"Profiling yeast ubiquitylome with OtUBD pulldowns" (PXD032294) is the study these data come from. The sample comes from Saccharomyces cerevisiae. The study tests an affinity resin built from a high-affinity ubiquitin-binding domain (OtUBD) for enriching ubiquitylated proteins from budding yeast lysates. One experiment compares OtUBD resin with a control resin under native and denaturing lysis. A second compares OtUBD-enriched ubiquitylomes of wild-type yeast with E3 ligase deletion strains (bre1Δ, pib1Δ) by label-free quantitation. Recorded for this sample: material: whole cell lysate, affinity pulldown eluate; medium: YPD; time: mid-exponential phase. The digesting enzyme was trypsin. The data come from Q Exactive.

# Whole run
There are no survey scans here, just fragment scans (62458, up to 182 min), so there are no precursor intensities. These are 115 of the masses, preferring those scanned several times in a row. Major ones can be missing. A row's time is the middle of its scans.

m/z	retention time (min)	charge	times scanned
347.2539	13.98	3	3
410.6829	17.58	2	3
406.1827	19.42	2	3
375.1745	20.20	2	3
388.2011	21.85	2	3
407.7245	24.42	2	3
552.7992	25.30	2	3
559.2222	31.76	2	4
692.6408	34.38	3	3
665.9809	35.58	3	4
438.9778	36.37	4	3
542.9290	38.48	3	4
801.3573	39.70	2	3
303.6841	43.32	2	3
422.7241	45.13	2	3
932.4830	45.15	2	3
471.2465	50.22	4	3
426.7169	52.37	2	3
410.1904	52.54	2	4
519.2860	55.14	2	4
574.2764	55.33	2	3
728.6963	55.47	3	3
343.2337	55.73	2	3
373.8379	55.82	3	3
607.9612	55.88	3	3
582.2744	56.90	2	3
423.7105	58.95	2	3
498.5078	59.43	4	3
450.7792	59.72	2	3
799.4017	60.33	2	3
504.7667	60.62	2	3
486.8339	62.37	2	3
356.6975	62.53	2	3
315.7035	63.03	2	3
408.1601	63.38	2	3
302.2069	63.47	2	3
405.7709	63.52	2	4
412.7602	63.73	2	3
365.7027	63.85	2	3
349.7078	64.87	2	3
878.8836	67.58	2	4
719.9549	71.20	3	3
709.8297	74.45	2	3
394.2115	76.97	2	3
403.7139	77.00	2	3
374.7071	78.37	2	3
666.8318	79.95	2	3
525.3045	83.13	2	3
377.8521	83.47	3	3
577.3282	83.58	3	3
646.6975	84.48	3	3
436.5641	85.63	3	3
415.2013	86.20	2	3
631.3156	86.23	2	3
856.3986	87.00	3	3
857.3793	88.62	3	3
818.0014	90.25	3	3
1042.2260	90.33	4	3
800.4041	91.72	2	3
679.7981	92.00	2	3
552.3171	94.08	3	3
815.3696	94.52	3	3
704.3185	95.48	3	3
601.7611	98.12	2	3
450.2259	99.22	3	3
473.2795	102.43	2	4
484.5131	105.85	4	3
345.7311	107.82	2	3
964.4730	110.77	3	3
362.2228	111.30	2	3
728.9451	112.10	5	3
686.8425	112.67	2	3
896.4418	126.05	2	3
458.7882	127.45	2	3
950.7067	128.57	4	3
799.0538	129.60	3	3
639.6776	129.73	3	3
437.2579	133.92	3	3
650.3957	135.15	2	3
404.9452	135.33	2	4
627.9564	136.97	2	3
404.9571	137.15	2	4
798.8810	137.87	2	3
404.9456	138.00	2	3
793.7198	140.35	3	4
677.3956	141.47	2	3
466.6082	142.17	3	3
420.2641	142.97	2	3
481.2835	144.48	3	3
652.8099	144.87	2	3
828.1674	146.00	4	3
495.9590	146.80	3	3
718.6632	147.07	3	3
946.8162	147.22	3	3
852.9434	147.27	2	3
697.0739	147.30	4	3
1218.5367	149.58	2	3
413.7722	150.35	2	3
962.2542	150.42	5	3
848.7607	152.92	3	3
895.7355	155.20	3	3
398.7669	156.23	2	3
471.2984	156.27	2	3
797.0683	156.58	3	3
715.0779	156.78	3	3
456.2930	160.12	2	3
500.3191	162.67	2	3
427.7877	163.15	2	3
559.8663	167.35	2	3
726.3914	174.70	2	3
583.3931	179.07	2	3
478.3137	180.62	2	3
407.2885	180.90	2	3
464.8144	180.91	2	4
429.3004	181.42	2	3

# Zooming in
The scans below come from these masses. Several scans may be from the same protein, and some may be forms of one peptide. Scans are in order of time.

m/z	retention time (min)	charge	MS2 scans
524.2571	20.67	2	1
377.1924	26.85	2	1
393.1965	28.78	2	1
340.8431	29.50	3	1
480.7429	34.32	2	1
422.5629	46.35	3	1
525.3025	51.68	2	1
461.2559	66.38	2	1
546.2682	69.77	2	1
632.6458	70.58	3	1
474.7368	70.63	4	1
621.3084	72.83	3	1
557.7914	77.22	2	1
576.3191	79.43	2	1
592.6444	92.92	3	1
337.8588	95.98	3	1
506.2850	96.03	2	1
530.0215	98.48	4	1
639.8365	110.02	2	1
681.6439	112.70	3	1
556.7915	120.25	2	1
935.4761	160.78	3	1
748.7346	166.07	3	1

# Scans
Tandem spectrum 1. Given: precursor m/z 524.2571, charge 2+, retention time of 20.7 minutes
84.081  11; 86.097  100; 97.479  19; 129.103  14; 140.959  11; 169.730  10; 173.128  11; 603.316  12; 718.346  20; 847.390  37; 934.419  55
Best candidate: ISEDDK(+114.04)AR
Estimated confidence: 90%
Competing matches: none found
Peak identities: 86.097 (Imm-L/I), 173.128 (a2), 603.316 (y4), 718.346 (y5), 847.390 (y6), 934.419 (y7)

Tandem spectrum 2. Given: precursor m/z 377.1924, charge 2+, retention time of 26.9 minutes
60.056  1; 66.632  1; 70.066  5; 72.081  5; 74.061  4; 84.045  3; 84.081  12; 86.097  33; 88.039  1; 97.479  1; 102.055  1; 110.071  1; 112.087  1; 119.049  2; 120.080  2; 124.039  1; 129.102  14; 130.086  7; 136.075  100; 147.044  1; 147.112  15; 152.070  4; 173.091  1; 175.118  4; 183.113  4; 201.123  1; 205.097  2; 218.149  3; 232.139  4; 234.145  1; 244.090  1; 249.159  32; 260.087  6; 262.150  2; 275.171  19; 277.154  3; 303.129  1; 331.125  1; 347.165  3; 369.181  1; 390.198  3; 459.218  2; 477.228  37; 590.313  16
Best candidate: YLSDGAK
Estimated confidence: 99%
Competing matches: none found
Peak identities: 84.081 (Imm-K-NH3), 86.097 (Imm-L/I), 88.039 (Imm-D), 129.102 (y1-H2O), 130.086 (y1-NH3), 136.075 (Imm-Y), 147.112 (y1), 201.123 (y2-NH3), 218.149 (y2), 244.090 (int DGA), 249.159 (a2), 260.087 (int SDG), 275.171 (y3), 277.154 (b2), 331.125 (int SDGA), 390.198 (y4), 459.218 (y5-H2O), 477.228 (y5), 590.313 (y6)

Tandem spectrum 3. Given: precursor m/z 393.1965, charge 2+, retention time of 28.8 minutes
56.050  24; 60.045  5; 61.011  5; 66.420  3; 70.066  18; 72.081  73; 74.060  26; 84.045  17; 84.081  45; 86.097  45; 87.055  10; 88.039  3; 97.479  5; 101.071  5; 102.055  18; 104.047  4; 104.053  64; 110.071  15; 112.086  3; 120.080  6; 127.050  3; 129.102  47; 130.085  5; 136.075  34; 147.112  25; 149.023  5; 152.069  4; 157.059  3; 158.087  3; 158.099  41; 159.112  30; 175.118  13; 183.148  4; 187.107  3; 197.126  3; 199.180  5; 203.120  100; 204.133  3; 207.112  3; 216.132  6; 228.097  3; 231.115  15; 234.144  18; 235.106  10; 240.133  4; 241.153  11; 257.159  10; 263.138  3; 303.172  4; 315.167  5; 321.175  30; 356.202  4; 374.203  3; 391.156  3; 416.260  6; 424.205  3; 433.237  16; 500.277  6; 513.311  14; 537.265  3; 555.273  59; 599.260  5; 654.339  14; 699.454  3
Best candidate: MVYASSK
Estimated confidence: 99%
Competing matches: none found
Peak identities: 60.045 (Imm-S), 72.081 (Imm-V), 84.081 (Imm-K-NH3), 104.053 (Imm-M), 129.102 (y1-H2O), 130.085 (y1-NH3), 136.075 (Imm-Y), 147.112 (y1), 203.120 (a2), 207.112 (int YA-CO), 216.132 (y2-H2O), 231.115 (b2), 234.144 (y2), 235.106 (int YA), 263.138 (int VY), 321.175 (y3), 374.203 (y4-H2O), 537.265 (y5-H2O), 555.273 (y5), 654.339 (y6)

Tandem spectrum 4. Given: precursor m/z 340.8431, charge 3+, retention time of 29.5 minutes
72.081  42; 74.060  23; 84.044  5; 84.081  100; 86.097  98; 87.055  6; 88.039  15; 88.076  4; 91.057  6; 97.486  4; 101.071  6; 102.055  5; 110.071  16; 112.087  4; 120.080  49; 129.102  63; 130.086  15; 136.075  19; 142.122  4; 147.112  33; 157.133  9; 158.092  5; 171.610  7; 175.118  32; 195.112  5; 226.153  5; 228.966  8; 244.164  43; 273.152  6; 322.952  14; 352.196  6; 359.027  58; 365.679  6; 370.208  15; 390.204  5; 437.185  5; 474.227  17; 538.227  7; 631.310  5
Best candidate: KGSPLTM(+15.99)DR
Estimated confidence: 99%
Competing matches: none found
Peak identities: 74.060 (Imm-T), 84.081 (Imm-K-NH3), 86.097 (Imm-L/I), 88.039 (Imm-D), 112.087 (Imm-R-NH3), 158.092 (y1-NH3), 175.118 (y1), 273.152 (b3), 352.196 (b4-H2O), 365.679 (y6-H2O++), 370.208 (b4), 437.185 (y3), 474.227 (y4-CH4SO), 538.227 (y4)

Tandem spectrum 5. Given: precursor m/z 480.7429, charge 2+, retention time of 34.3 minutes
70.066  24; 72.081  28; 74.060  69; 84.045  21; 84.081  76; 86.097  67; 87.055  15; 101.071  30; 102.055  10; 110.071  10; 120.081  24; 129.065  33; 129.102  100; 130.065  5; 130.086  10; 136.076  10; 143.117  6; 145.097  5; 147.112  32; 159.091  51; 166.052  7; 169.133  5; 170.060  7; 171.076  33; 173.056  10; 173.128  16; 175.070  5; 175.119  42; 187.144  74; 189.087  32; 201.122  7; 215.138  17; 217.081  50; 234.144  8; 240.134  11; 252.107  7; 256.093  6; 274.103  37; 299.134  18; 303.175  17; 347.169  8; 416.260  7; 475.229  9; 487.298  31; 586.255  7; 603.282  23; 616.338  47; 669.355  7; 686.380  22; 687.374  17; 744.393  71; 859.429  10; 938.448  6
Best candidate: TDGAEALQR
Estimated confidence: 99%
Competing matches: none found
Peak identities: 74.060 (a1), 84.045 (Imm-E-H2O), 86.097 (Imm-L/I), 101.071 (Imm-Q), 102.055 (Imm-E), 175.119 (y1), 189.087 (a2), 217.081 (b2), 256.093 (b3-H2O), 274.103 (b3), 303.175 (y2), 416.260 (y3), 487.298 (y4), 616.338 (y5), 669.355 (y6-H2O), 687.374 (y6), 744.393 (y7), 859.429 (y8)

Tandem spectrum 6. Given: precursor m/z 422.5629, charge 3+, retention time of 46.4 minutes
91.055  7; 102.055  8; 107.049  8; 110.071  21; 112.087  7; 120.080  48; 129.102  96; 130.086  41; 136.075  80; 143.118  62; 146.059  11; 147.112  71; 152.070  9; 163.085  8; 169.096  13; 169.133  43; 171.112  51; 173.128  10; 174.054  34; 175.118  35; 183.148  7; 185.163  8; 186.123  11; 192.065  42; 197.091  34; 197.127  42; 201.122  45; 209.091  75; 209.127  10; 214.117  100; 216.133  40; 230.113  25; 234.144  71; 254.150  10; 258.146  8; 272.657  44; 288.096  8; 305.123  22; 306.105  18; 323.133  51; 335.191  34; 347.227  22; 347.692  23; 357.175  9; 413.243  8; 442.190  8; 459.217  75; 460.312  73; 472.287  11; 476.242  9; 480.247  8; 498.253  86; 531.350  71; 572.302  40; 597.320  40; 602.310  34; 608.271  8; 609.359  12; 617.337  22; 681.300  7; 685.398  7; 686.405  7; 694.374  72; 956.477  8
Best candidate: SKQDIPVYTSK
Estimated confidence: 99%
Competing matches: none found
Peak identities: 129.102 (y1-H2O), 130.086 (y1-NH3), 136.075 (Imm-Y), 147.112 (y1), 216.133 (b2), 230.113 (b4++), 234.144 (y2), 335.191 (y3), 347.692 (y6++), 357.175 (int QDI), 442.190 (b4-NH3), 459.217 (b4), 480.247 (y4-H2O), 498.253 (y4), 572.302 (b5), 597.320 (y5), 694.374 (y6)

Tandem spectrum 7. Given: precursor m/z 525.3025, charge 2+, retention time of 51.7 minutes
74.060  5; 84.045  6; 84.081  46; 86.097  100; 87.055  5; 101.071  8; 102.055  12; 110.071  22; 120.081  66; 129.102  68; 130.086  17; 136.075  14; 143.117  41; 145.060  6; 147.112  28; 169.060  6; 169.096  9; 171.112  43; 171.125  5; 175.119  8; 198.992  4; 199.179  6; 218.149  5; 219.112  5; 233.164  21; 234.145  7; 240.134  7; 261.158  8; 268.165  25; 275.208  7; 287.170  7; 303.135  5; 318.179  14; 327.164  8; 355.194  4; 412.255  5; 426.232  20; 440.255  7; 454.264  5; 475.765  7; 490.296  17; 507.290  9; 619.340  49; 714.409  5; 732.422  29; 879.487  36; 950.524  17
Best candidate: VAFLESQKK
Estimated confidence: 99%
Competing matches: none found
Peak identities: 84.045 (Imm-E-H2O), 84.081 (Imm-K-NH3), 86.097 (Imm-L/I), 101.071 (Imm-Q), 102.055 (Imm-E), 120.081 (Imm-F), 129.102 (y1-H2O), 130.086 (y1-NH3), 143.117 (a2), 147.112 (y1), 171.112 (b2), 219.112 (int AF), 233.164 (int FL-CO), 261.158 (int FL), 275.208 (y2), 318.179 (b3), 440.255 (y7++), 475.765 (y8++), 490.296 (y4), 619.340 (y5), 714.409 (y6-H2O), 732.422 (y6), 879.487 (y7), 950.524 (y8)

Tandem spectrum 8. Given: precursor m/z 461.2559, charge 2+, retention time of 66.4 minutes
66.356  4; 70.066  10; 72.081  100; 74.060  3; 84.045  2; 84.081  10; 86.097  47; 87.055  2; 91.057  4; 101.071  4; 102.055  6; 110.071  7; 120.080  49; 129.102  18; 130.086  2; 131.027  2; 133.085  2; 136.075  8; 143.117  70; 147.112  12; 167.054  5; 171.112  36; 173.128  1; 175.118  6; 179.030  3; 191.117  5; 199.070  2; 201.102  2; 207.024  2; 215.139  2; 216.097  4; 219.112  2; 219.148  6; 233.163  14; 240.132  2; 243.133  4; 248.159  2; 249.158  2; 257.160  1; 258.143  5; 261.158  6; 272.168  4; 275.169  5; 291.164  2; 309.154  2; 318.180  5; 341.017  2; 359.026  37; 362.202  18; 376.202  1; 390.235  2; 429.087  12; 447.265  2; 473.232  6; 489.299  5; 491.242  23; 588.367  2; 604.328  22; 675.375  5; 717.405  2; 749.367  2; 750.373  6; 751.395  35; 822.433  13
Against scan 7, this peptide measures about 128.09 Da lighter. Recurring here: that scan's b2, b3 and y1. Shifted by that mass, divided by the ion's charge: that scan's y4 to 362.202 (y3 here), y5 to 491.242 (y4 here), y6 to 604.328 (y5 here), y7 to 751.395 (y6 here), y7++ to 376.202 (y6++ here).
Best candidate: VAFLESQK
Estimated confidence: 99%
Competing matches: none found
Peak identities: 72.081 (Imm-V), 84.045 (Imm-E-H2O), 84.081 (Imm-K-NH3), 86.097 (Imm-L/I), 101.071 (Imm-Q), 102.055 (Imm-E), 120.080 (Imm-F), 129.102 (y1-H2O), 130.086 (y1-NH3), 143.117 (a2), 147.112 (y1), 171.112 (b2), 191.117 (int AF-CO), 215.139 (int LE-CO), 216.097 (int SQ), 219.112 (int AF), 233.163 (int FL-CO), 243.133 (int LE), 257.160 (y2-H2O), 258.143 (y2-NH3), 261.158 (int FL), 275.169 (y2), 318.180 (b3), 362.202 (y3), 376.202 (y6++), 473.232 (y4-H2O), 491.242 (y4), 604.328 (y5), 751.395 (y6), 822.433 (y7)

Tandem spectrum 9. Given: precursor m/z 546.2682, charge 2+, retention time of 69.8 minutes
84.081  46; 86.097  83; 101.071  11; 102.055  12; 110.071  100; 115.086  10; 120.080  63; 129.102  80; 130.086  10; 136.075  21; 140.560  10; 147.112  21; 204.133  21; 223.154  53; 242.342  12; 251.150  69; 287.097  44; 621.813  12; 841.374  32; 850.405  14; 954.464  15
Best candidate: HLFNDNFGK
Estimated confidence: 99%
Competing matches: none found
Peak identities: 84.081 (Imm-K-NH3), 86.097 (Imm-L/I), 110.071 (Imm-H), 120.080 (Imm-F), 129.102 (y1-H2O), 130.086 (y1-NH3), 147.112 (y1), 204.133 (y2), 223.154 (a2), 251.150 (b2), 841.374 (y7), 954.464 (y8)

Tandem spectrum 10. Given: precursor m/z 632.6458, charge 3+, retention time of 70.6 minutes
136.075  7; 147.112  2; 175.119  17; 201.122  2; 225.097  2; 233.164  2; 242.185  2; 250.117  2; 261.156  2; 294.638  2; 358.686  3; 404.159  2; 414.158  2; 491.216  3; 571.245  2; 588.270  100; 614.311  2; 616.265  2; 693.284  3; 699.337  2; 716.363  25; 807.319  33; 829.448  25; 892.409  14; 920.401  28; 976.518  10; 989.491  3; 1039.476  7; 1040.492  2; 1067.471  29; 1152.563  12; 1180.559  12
Best candidate: YRDEENIFIKPSNDR
Estimated confidence: 99%
Competing matches: none found
Peak identities: 136.075 (Imm-Y), 175.119 (y1), 233.164 (int IF-CO), 242.185 (int IK), 261.156 (int IF), 294.638 (y5++), 358.686 (y6++), 404.159 (b6++), 414.158 (int PSND), 491.216 (y4), 571.245 (y5-NH3), 588.270 (y5), 693.284 (b5), 699.337 (y6-NH3), 716.363 (y6), 807.319 (b6), 829.448 (y7), 892.409 (a7), 920.401 (b7), 976.518 (y8), 1039.476 (a8), 1067.471 (b8), 1152.563 (a9), 1180.559 (b9)

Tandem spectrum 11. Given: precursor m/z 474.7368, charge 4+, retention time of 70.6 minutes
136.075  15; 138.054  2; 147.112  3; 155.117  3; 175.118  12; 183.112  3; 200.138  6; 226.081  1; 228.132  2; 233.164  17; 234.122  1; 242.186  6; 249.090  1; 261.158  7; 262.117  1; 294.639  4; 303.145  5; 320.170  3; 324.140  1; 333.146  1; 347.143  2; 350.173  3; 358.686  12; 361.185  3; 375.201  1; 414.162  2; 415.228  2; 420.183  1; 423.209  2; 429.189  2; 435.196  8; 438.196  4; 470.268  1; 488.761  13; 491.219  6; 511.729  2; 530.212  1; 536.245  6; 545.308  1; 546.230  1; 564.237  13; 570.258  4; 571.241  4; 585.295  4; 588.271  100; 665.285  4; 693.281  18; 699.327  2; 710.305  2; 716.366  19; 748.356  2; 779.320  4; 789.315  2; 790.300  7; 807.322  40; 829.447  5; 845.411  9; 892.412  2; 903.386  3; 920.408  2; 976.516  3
Same neutral mass as scan 10, at another charge and at about the same time. Shared peaks include that scan's y1, y4, y5, y5++, y6, y6++, y7 and y8.
Best candidate: YRDEENIFIKPSNDR
Estimated confidence: 99%
Competing matches: none found
Peak identities: 136.075 (Imm-Y), 175.118 (y1), 200.138 (int NI-CO), 228.132 (int NI), 233.164 (int IF-CO), 242.186 (int IK), 261.158 (int IF), 294.639 (y5++), 303.145 (b2-NH3), 320.170 (b2), 347.143 (b5++), 350.173 (y6-NH3++), 358.686 (y6++), 375.201 (int NIF), 414.162 (int PSND), 415.228 (y7++), 435.196 (b3), 488.761 (y8++), 491.219 (y4), 536.245 (a4), 545.308 (y9++), 546.230 (b4-H2O), 564.237 (b4), 570.258 (y5-H2O), 571.241 (y5-NH3), 588.271 (y5), 665.285 (a5), 693.281 (b5), 716.366 (y6), 789.315 (b6-H2O), 790.300 (b6-NH3), 807.322 (b6), 829.447 (y7), 892.412 (a7), 903.386 (b7-NH3), 920.408 (b7), 976.516 (y8)

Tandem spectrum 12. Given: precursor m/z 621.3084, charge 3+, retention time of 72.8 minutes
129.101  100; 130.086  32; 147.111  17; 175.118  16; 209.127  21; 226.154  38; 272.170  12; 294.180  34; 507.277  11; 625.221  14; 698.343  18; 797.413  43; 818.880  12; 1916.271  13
Best candidate: KPHGEADDSKVEQFFK
Estimated confidence: 90%
Competing matches: none found
Peak identities: 129.101 (y1-H2O), 130.086 (y1-NH3), 147.111 (y1), 209.127 (b2-NH3), 226.154 (b2), 294.180 (y2), 698.343 (y5), 797.413 (y6), 818.880 (y14++)

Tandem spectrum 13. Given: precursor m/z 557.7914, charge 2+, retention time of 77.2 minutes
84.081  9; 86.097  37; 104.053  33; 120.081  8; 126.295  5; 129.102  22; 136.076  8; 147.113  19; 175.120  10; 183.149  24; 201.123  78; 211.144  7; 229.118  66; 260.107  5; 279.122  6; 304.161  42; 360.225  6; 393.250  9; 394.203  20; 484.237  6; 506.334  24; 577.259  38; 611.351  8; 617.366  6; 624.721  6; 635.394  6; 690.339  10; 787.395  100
Best candidate: DIVPIGTDER
Estimated confidence: 99%
Competing matches: none found
Peak identities: 86.097 (Imm-L/I), 175.120 (y1), 183.149 (int PI-CO), 201.123 (a2), 211.144 (int PI), 229.118 (b2), 304.161 (y2), 394.203 (y7++), 484.237 (int PIGTD), 577.259 (y5), 690.339 (y6), 787.395 (y7)

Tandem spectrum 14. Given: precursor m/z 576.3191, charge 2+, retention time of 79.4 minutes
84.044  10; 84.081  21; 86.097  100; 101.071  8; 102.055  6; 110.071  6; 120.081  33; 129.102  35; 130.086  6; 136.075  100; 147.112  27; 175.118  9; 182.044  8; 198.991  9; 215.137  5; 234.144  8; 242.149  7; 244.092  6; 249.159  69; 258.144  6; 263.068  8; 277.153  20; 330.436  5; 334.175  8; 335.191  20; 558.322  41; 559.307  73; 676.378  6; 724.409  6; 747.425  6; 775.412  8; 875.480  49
Best candidate: YLGAAVSTIEK
Estimated confidence: 99%
Competing matches: none found
Peak identities: 84.044 (Imm-E-H2O), 84.081 (Imm-K-NH3), 86.097 (Imm-L/I), 102.055 (Imm-E), 129.102 (y1-H2O), 130.086 (y1-NH3), 136.075 (Imm-Y), 147.112 (y1), 215.137 (int TI), 242.149 (int LGA), 249.159 (a2), 258.144 (y2-H2O), 277.153 (b2), 334.175 (b3), 559.307 (y5-H2O), 676.378 (y6), 747.425 (y7), 875.480 (y9)

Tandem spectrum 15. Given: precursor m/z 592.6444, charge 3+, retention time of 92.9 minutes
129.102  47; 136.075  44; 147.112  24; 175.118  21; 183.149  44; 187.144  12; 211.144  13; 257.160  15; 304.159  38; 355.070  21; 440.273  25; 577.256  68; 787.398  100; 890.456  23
Against scan 13, the neutral mass is about 661.34 Da heavier. Shared peaks include that scan's y1, y2, y5 and y7. Moved by the same mass: scan 13's b2 to 890.456 (b7 here).
Best candidate: YLQEKDIVPIGTDER
Estimated confidence: 90%
Competing matches: none found
Peak identities: 136.075 (Imm-Y), 175.118 (y1), 183.149 (int PI-CO), 211.144 (int PI), 304.159 (y2), 577.256 (y5), 787.398 (y7), 890.456 (b7)

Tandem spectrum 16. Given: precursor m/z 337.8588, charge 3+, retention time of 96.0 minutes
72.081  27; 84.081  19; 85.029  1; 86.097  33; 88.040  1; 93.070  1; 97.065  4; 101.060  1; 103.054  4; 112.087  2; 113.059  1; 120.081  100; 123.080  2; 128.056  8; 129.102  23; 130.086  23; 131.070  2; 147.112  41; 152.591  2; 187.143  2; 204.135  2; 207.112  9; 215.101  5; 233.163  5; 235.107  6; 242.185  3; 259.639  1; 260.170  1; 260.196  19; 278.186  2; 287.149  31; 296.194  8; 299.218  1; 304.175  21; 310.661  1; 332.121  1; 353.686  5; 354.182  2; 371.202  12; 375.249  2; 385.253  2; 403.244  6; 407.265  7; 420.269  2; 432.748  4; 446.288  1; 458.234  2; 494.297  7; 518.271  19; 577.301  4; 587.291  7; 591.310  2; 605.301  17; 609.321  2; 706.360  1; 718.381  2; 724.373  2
Best candidate: FRVDSFIK
Estimated confidence: 99%
Competing matches: none found
Peak identities: 72.081 (Imm-V), 84.081 (Imm-K-NH3), 86.097 (Imm-L/I), 88.040 (Imm-D), 112.087 (Imm-R-NH3), 120.081 (Imm-F), 129.102 (y1-H2O), 130.086 (y1-NH3), 147.112 (y1), 152.591 (b2++), 204.135 (y3++), 207.112 (int SF-CO), 215.101 (int VD), 235.107 (int SF), 242.185 (y2-H2O), 259.639 (b4++), 260.196 (y2), 287.149 (b2-NH3), 304.175 (b2), 371.202 (int RVD), 375.249 (a3), 403.244 (b3), 407.265 (y3), 432.748 (y7++), 458.234 (int RVDS), 494.297 (y4), 518.271 (b4), 587.291 (b5-H2O), 591.310 (y5-H2O), 605.301 (b5), 609.321 (y5)

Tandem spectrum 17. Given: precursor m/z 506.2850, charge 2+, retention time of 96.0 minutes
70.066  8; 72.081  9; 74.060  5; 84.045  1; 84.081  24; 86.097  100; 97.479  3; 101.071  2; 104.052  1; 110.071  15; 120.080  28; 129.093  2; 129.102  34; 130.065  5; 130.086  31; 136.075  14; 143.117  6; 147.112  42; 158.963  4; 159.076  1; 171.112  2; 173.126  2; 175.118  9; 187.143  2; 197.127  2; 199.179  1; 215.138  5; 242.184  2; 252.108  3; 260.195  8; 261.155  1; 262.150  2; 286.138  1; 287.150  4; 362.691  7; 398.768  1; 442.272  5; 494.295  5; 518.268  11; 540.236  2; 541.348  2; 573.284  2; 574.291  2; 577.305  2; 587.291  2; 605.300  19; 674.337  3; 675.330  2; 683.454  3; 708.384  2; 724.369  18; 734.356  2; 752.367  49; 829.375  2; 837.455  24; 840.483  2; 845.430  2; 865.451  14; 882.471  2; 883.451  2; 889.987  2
The same neutral mass as scan 16, in a different charge state and at about the same time. Recurring here: scan 16's b4, b5, y1, y2 and y4.
Best candidate: FRVDSFIK
Estimated confidence: 99%
Competing matches: none found
Peak identities: 72.081 (Imm-V), 84.081 (Imm-K-NH3), 86.097 (Imm-L/I), 120.080 (Imm-F), 129.102 (y1-H2O), 130.086 (y1-NH3), 147.112 (y1), 242.184 (y2-H2O), 260.195 (y2), 287.150 (b2-NH3), 494.295 (y4), 518.268 (b4), 577.305 (a5), 587.291 (b5-H2O), 605.300 (b5), 708.384 (y6), 724.369 (a6), 734.356 (b6-H2O), 752.367 (b6), 837.455 (a7), 865.451 (b7)

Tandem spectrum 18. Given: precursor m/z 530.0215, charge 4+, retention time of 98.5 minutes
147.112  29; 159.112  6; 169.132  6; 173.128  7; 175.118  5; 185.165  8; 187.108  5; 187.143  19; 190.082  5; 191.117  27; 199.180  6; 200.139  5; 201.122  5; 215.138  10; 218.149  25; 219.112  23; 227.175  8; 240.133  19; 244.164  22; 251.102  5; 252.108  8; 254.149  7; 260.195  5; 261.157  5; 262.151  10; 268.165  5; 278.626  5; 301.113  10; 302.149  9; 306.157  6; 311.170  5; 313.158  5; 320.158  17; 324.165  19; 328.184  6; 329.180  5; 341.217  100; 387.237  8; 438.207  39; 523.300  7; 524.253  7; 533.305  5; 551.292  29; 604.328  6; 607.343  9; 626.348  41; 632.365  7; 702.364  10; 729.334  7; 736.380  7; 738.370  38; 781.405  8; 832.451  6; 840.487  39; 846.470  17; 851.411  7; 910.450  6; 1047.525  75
Best candidate: SVHNIYGLSVHEATYDAIK
Estimated confidence: 99%
Competing matches: none found
Peak identities: 147.112 (y1), 159.112 (a2), 187.108 (b2), 260.195 (y2), 306.157 (b3-H2O), 324.165 (b3), 438.207 (b4), 523.300 (a5), 524.253 (y9++), 551.292 (b5), 702.364 (y13++), 781.405 (y7), 910.450 (y8)

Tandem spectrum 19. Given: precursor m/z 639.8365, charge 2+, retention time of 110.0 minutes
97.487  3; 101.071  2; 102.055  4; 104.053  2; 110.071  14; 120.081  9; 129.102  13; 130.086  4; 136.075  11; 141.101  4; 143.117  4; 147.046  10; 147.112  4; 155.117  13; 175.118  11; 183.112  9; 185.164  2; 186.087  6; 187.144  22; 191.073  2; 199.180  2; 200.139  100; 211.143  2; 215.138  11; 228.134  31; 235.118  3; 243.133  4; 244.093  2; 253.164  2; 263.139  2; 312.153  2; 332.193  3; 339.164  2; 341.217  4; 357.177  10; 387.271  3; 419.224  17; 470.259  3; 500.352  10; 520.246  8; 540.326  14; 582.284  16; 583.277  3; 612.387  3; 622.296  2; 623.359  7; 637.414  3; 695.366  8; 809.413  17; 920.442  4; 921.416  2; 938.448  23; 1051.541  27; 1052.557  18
Best candidate: NIIENLYSNAK
Estimated confidence: 99%
Competing matches: none found
Peak identities: 102.055 (Imm-E), 129.102 (y1-H2O), 130.086 (y1-NH3), 136.075 (Imm-Y), 147.112 (y1), 186.087 (int NA), 200.139 (a2), 215.138 (int IE-CO), 228.134 (b2), 243.133 (int IE), 244.093 (int EN), 332.193 (y3), 339.164 (int IEN-H2O), 341.217 (b3), 357.177 (int IEN), 419.224 (y4), 470.259 (b4), 582.284 (y5), 695.366 (y6), 809.413 (y7), 920.442 (y8-H2O), 938.448 (y8), 1051.541 (y9)

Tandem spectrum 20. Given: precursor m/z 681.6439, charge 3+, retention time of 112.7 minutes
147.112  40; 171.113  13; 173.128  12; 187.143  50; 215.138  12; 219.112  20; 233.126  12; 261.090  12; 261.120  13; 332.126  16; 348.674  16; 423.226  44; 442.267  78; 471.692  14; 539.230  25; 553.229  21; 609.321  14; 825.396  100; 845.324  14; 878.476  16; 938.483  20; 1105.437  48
Best candidate: KVTDHDC(+45.99)PYISESVFEK
Estimated confidence: 99%
Competing matches: none found
Peak identities: 147.112 (y1), 233.126 (int PY-CO), 261.120 (int PY), 348.674 (b6++), 423.226 (y3), 471.692 (b8++), 553.229 (b9++), 609.321 (y5), 825.396 (y7), 845.324 (b7), 938.483 (y8), 1105.437 (b9)

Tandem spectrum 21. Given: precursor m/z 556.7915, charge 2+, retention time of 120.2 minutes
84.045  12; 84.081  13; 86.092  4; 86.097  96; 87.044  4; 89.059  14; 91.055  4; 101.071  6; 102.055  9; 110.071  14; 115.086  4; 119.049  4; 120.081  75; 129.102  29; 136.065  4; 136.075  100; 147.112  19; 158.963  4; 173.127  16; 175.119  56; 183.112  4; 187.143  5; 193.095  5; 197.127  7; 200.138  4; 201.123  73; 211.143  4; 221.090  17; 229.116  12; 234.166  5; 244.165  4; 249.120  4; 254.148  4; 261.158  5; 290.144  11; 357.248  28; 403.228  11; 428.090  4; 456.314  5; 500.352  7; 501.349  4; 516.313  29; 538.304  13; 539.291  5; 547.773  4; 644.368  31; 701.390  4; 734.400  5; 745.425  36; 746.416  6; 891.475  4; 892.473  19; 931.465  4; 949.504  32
Best candidate: YGFTQLLDR
Estimated confidence: 99%
Competing matches: none found
Peak identities: 84.045 (Imm-Q-NH3), 86.097 (Imm-L/I), 101.071 (Imm-Q), 120.081 (Imm-F), 136.075 (Imm-Y), 175.119 (y1), 193.095 (a2), 201.123 (int LD-CO), 221.090 (b2), 229.116 (int LD), 249.120 (int FT), 290.144 (y2), 403.228 (y3), 516.313 (y4), 644.368 (y5), 745.425 (y6), 892.473 (y7), 949.504 (y8)

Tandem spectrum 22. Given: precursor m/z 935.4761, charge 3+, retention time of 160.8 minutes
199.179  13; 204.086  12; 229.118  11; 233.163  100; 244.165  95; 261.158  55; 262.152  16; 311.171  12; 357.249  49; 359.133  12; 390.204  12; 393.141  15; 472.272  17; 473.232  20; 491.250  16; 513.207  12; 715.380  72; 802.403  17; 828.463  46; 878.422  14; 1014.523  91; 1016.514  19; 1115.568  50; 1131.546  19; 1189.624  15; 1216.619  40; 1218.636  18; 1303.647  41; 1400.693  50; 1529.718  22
Best candidate: FIETLNTLLEDNPSTTGEIGWDLPK picked at isotope +1
Estimated confidence: 95%
Competing matches: none found
Peak identities: 229.118 (int DL), 233.163 (a2), 244.165 (y2), 261.158 (b2), 357.249 (y3), 359.133 (int GWD), 390.204 (b3), 472.272 (y4), 473.232 (b4-H2O), 491.250 (b4), 715.380 (y6), 802.403 (b7-NH3), 828.463 (y7), 1014.523 (y9), 1115.568 (y10), 1216.619 (y11), 1303.647 (y12), 1400.693 (y13)

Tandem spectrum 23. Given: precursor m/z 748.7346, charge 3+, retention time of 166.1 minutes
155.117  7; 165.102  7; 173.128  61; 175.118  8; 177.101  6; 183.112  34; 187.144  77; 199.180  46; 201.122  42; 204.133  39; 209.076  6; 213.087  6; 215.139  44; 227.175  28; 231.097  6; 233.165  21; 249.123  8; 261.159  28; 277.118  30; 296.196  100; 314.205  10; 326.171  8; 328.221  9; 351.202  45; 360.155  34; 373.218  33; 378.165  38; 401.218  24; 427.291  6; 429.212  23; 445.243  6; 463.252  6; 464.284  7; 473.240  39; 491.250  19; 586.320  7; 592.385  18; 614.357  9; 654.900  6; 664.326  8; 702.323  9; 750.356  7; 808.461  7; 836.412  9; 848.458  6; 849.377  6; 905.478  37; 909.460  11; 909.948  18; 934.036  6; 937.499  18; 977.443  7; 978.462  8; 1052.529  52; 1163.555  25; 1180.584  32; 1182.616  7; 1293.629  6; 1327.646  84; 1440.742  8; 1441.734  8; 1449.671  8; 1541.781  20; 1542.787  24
Best candidate: VTIIFETIFQDETDKIFGK
Estimated confidence: 99%
Competing matches: none found
Peak identities: 173.128 (a2), 183.112 (b2-H2O), 187.144 (int TI-CO), 199.180 (int II-CO), 201.122 (b2), 204.133 (y2), 213.087 (int ET-H2O), 215.139 (int TI), 227.175 (int II), 231.097 (int ET), 233.165 (int IF-CO), 249.123 (int FE-CO), 261.159 (int IF), 277.118 (int FE), 296.196 (b3-H2O), 314.205 (b3), 328.221 (int TII), 351.202 (y3), 360.155 (int FET-H2O), 378.165 (int FET), 427.291 (b4), 464.284 (y4), 491.250 (int IFET), 592.385 (y5), 664.326 (y11++), 808.461 (y7), 909.460 (y15++), 937.499 (y8), 1052.529 (y9), 1163.555 (y10-NH3), 1180.584 (y10), 1327.646 (y11), 1440.742 (y12), 1441.734 (y12 13C), 1541.781 (y13), 1542.787 (y13 13C)

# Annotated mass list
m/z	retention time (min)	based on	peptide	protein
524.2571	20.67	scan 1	ISEDDK(+114.04)AR	YMR295C
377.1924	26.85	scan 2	YLSDGAK	NCP1
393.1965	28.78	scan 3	MVYASSK	COF1
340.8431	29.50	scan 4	KGSPLTM(+15.99)DR	ARC35
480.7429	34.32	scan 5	TDGAEALQR	TRM3
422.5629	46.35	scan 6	SKQDIPVYTSK	TRM3
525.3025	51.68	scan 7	VAFLESQKK	NCP1
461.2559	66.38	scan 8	VAFLESQK	NCP1
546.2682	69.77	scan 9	HLFNDNFGK	TRM3
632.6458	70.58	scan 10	YRDEENIFIKPSNDR	ARC35
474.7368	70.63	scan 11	YRDEENIFIKPSNDR	ARC35
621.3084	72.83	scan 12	KPHGEADDSKVEQFFK	ZWF1
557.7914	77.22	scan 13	DIVPIGTDER	TRM3
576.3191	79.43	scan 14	YLGAAVSTIEK	YBP1
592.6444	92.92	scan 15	YLQEKDIVPIGTDER	TRM3
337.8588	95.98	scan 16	FRVDSFIK	ARC35
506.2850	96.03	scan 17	FRVDSFIK	ARC35
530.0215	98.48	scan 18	SVHNIYGLSVHEATYDAIK	ROT2
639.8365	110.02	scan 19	NIIENLYSNAK	TRM3
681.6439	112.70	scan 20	KVTDHDC(+45.99)PYISESVFEK	TRM3
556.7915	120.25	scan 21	YGFTQLLDR	TRM3
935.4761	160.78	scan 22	FIETLNTLLEDNPSTTGEIGWDLPK picked at isotope +1	YBP1
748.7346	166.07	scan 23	VTIIFETIFQDETDKIFGK	ARC35

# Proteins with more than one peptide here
- Scans 2, 7 and 8: 3 peptides of NADPH--cytochrome P450 reductase (NCP1, P16603). These scans cover residues 414-420 and 556-564 of its 691 residues.
- Scans 4, 10, 11, 16, 17 and 23: 4 peptides of Actin-related protein 2/3 complex subunit 2 (ARC35, P53731). These scans cover residues 24-32, 172-205 and 300-307 of its 342 residues.
- Scans 5, 6, 9, 13, 15, 19, 20 and 21: 8 peptides of tRNA (guanosine(18)-2'-O)-methyltransferase (TRM3, Q07527). These scans cover residues 121-129, 613-623, 999-1007, 1108-1116, 1158-1168 and 1202-1233 of its 1436 residues.
- Scans 14 and 22: 2 peptides of YAP1-binding protein 1 (YBP1, P38315). These scans cover residues 48-72 and 204-214 of its 674 residues.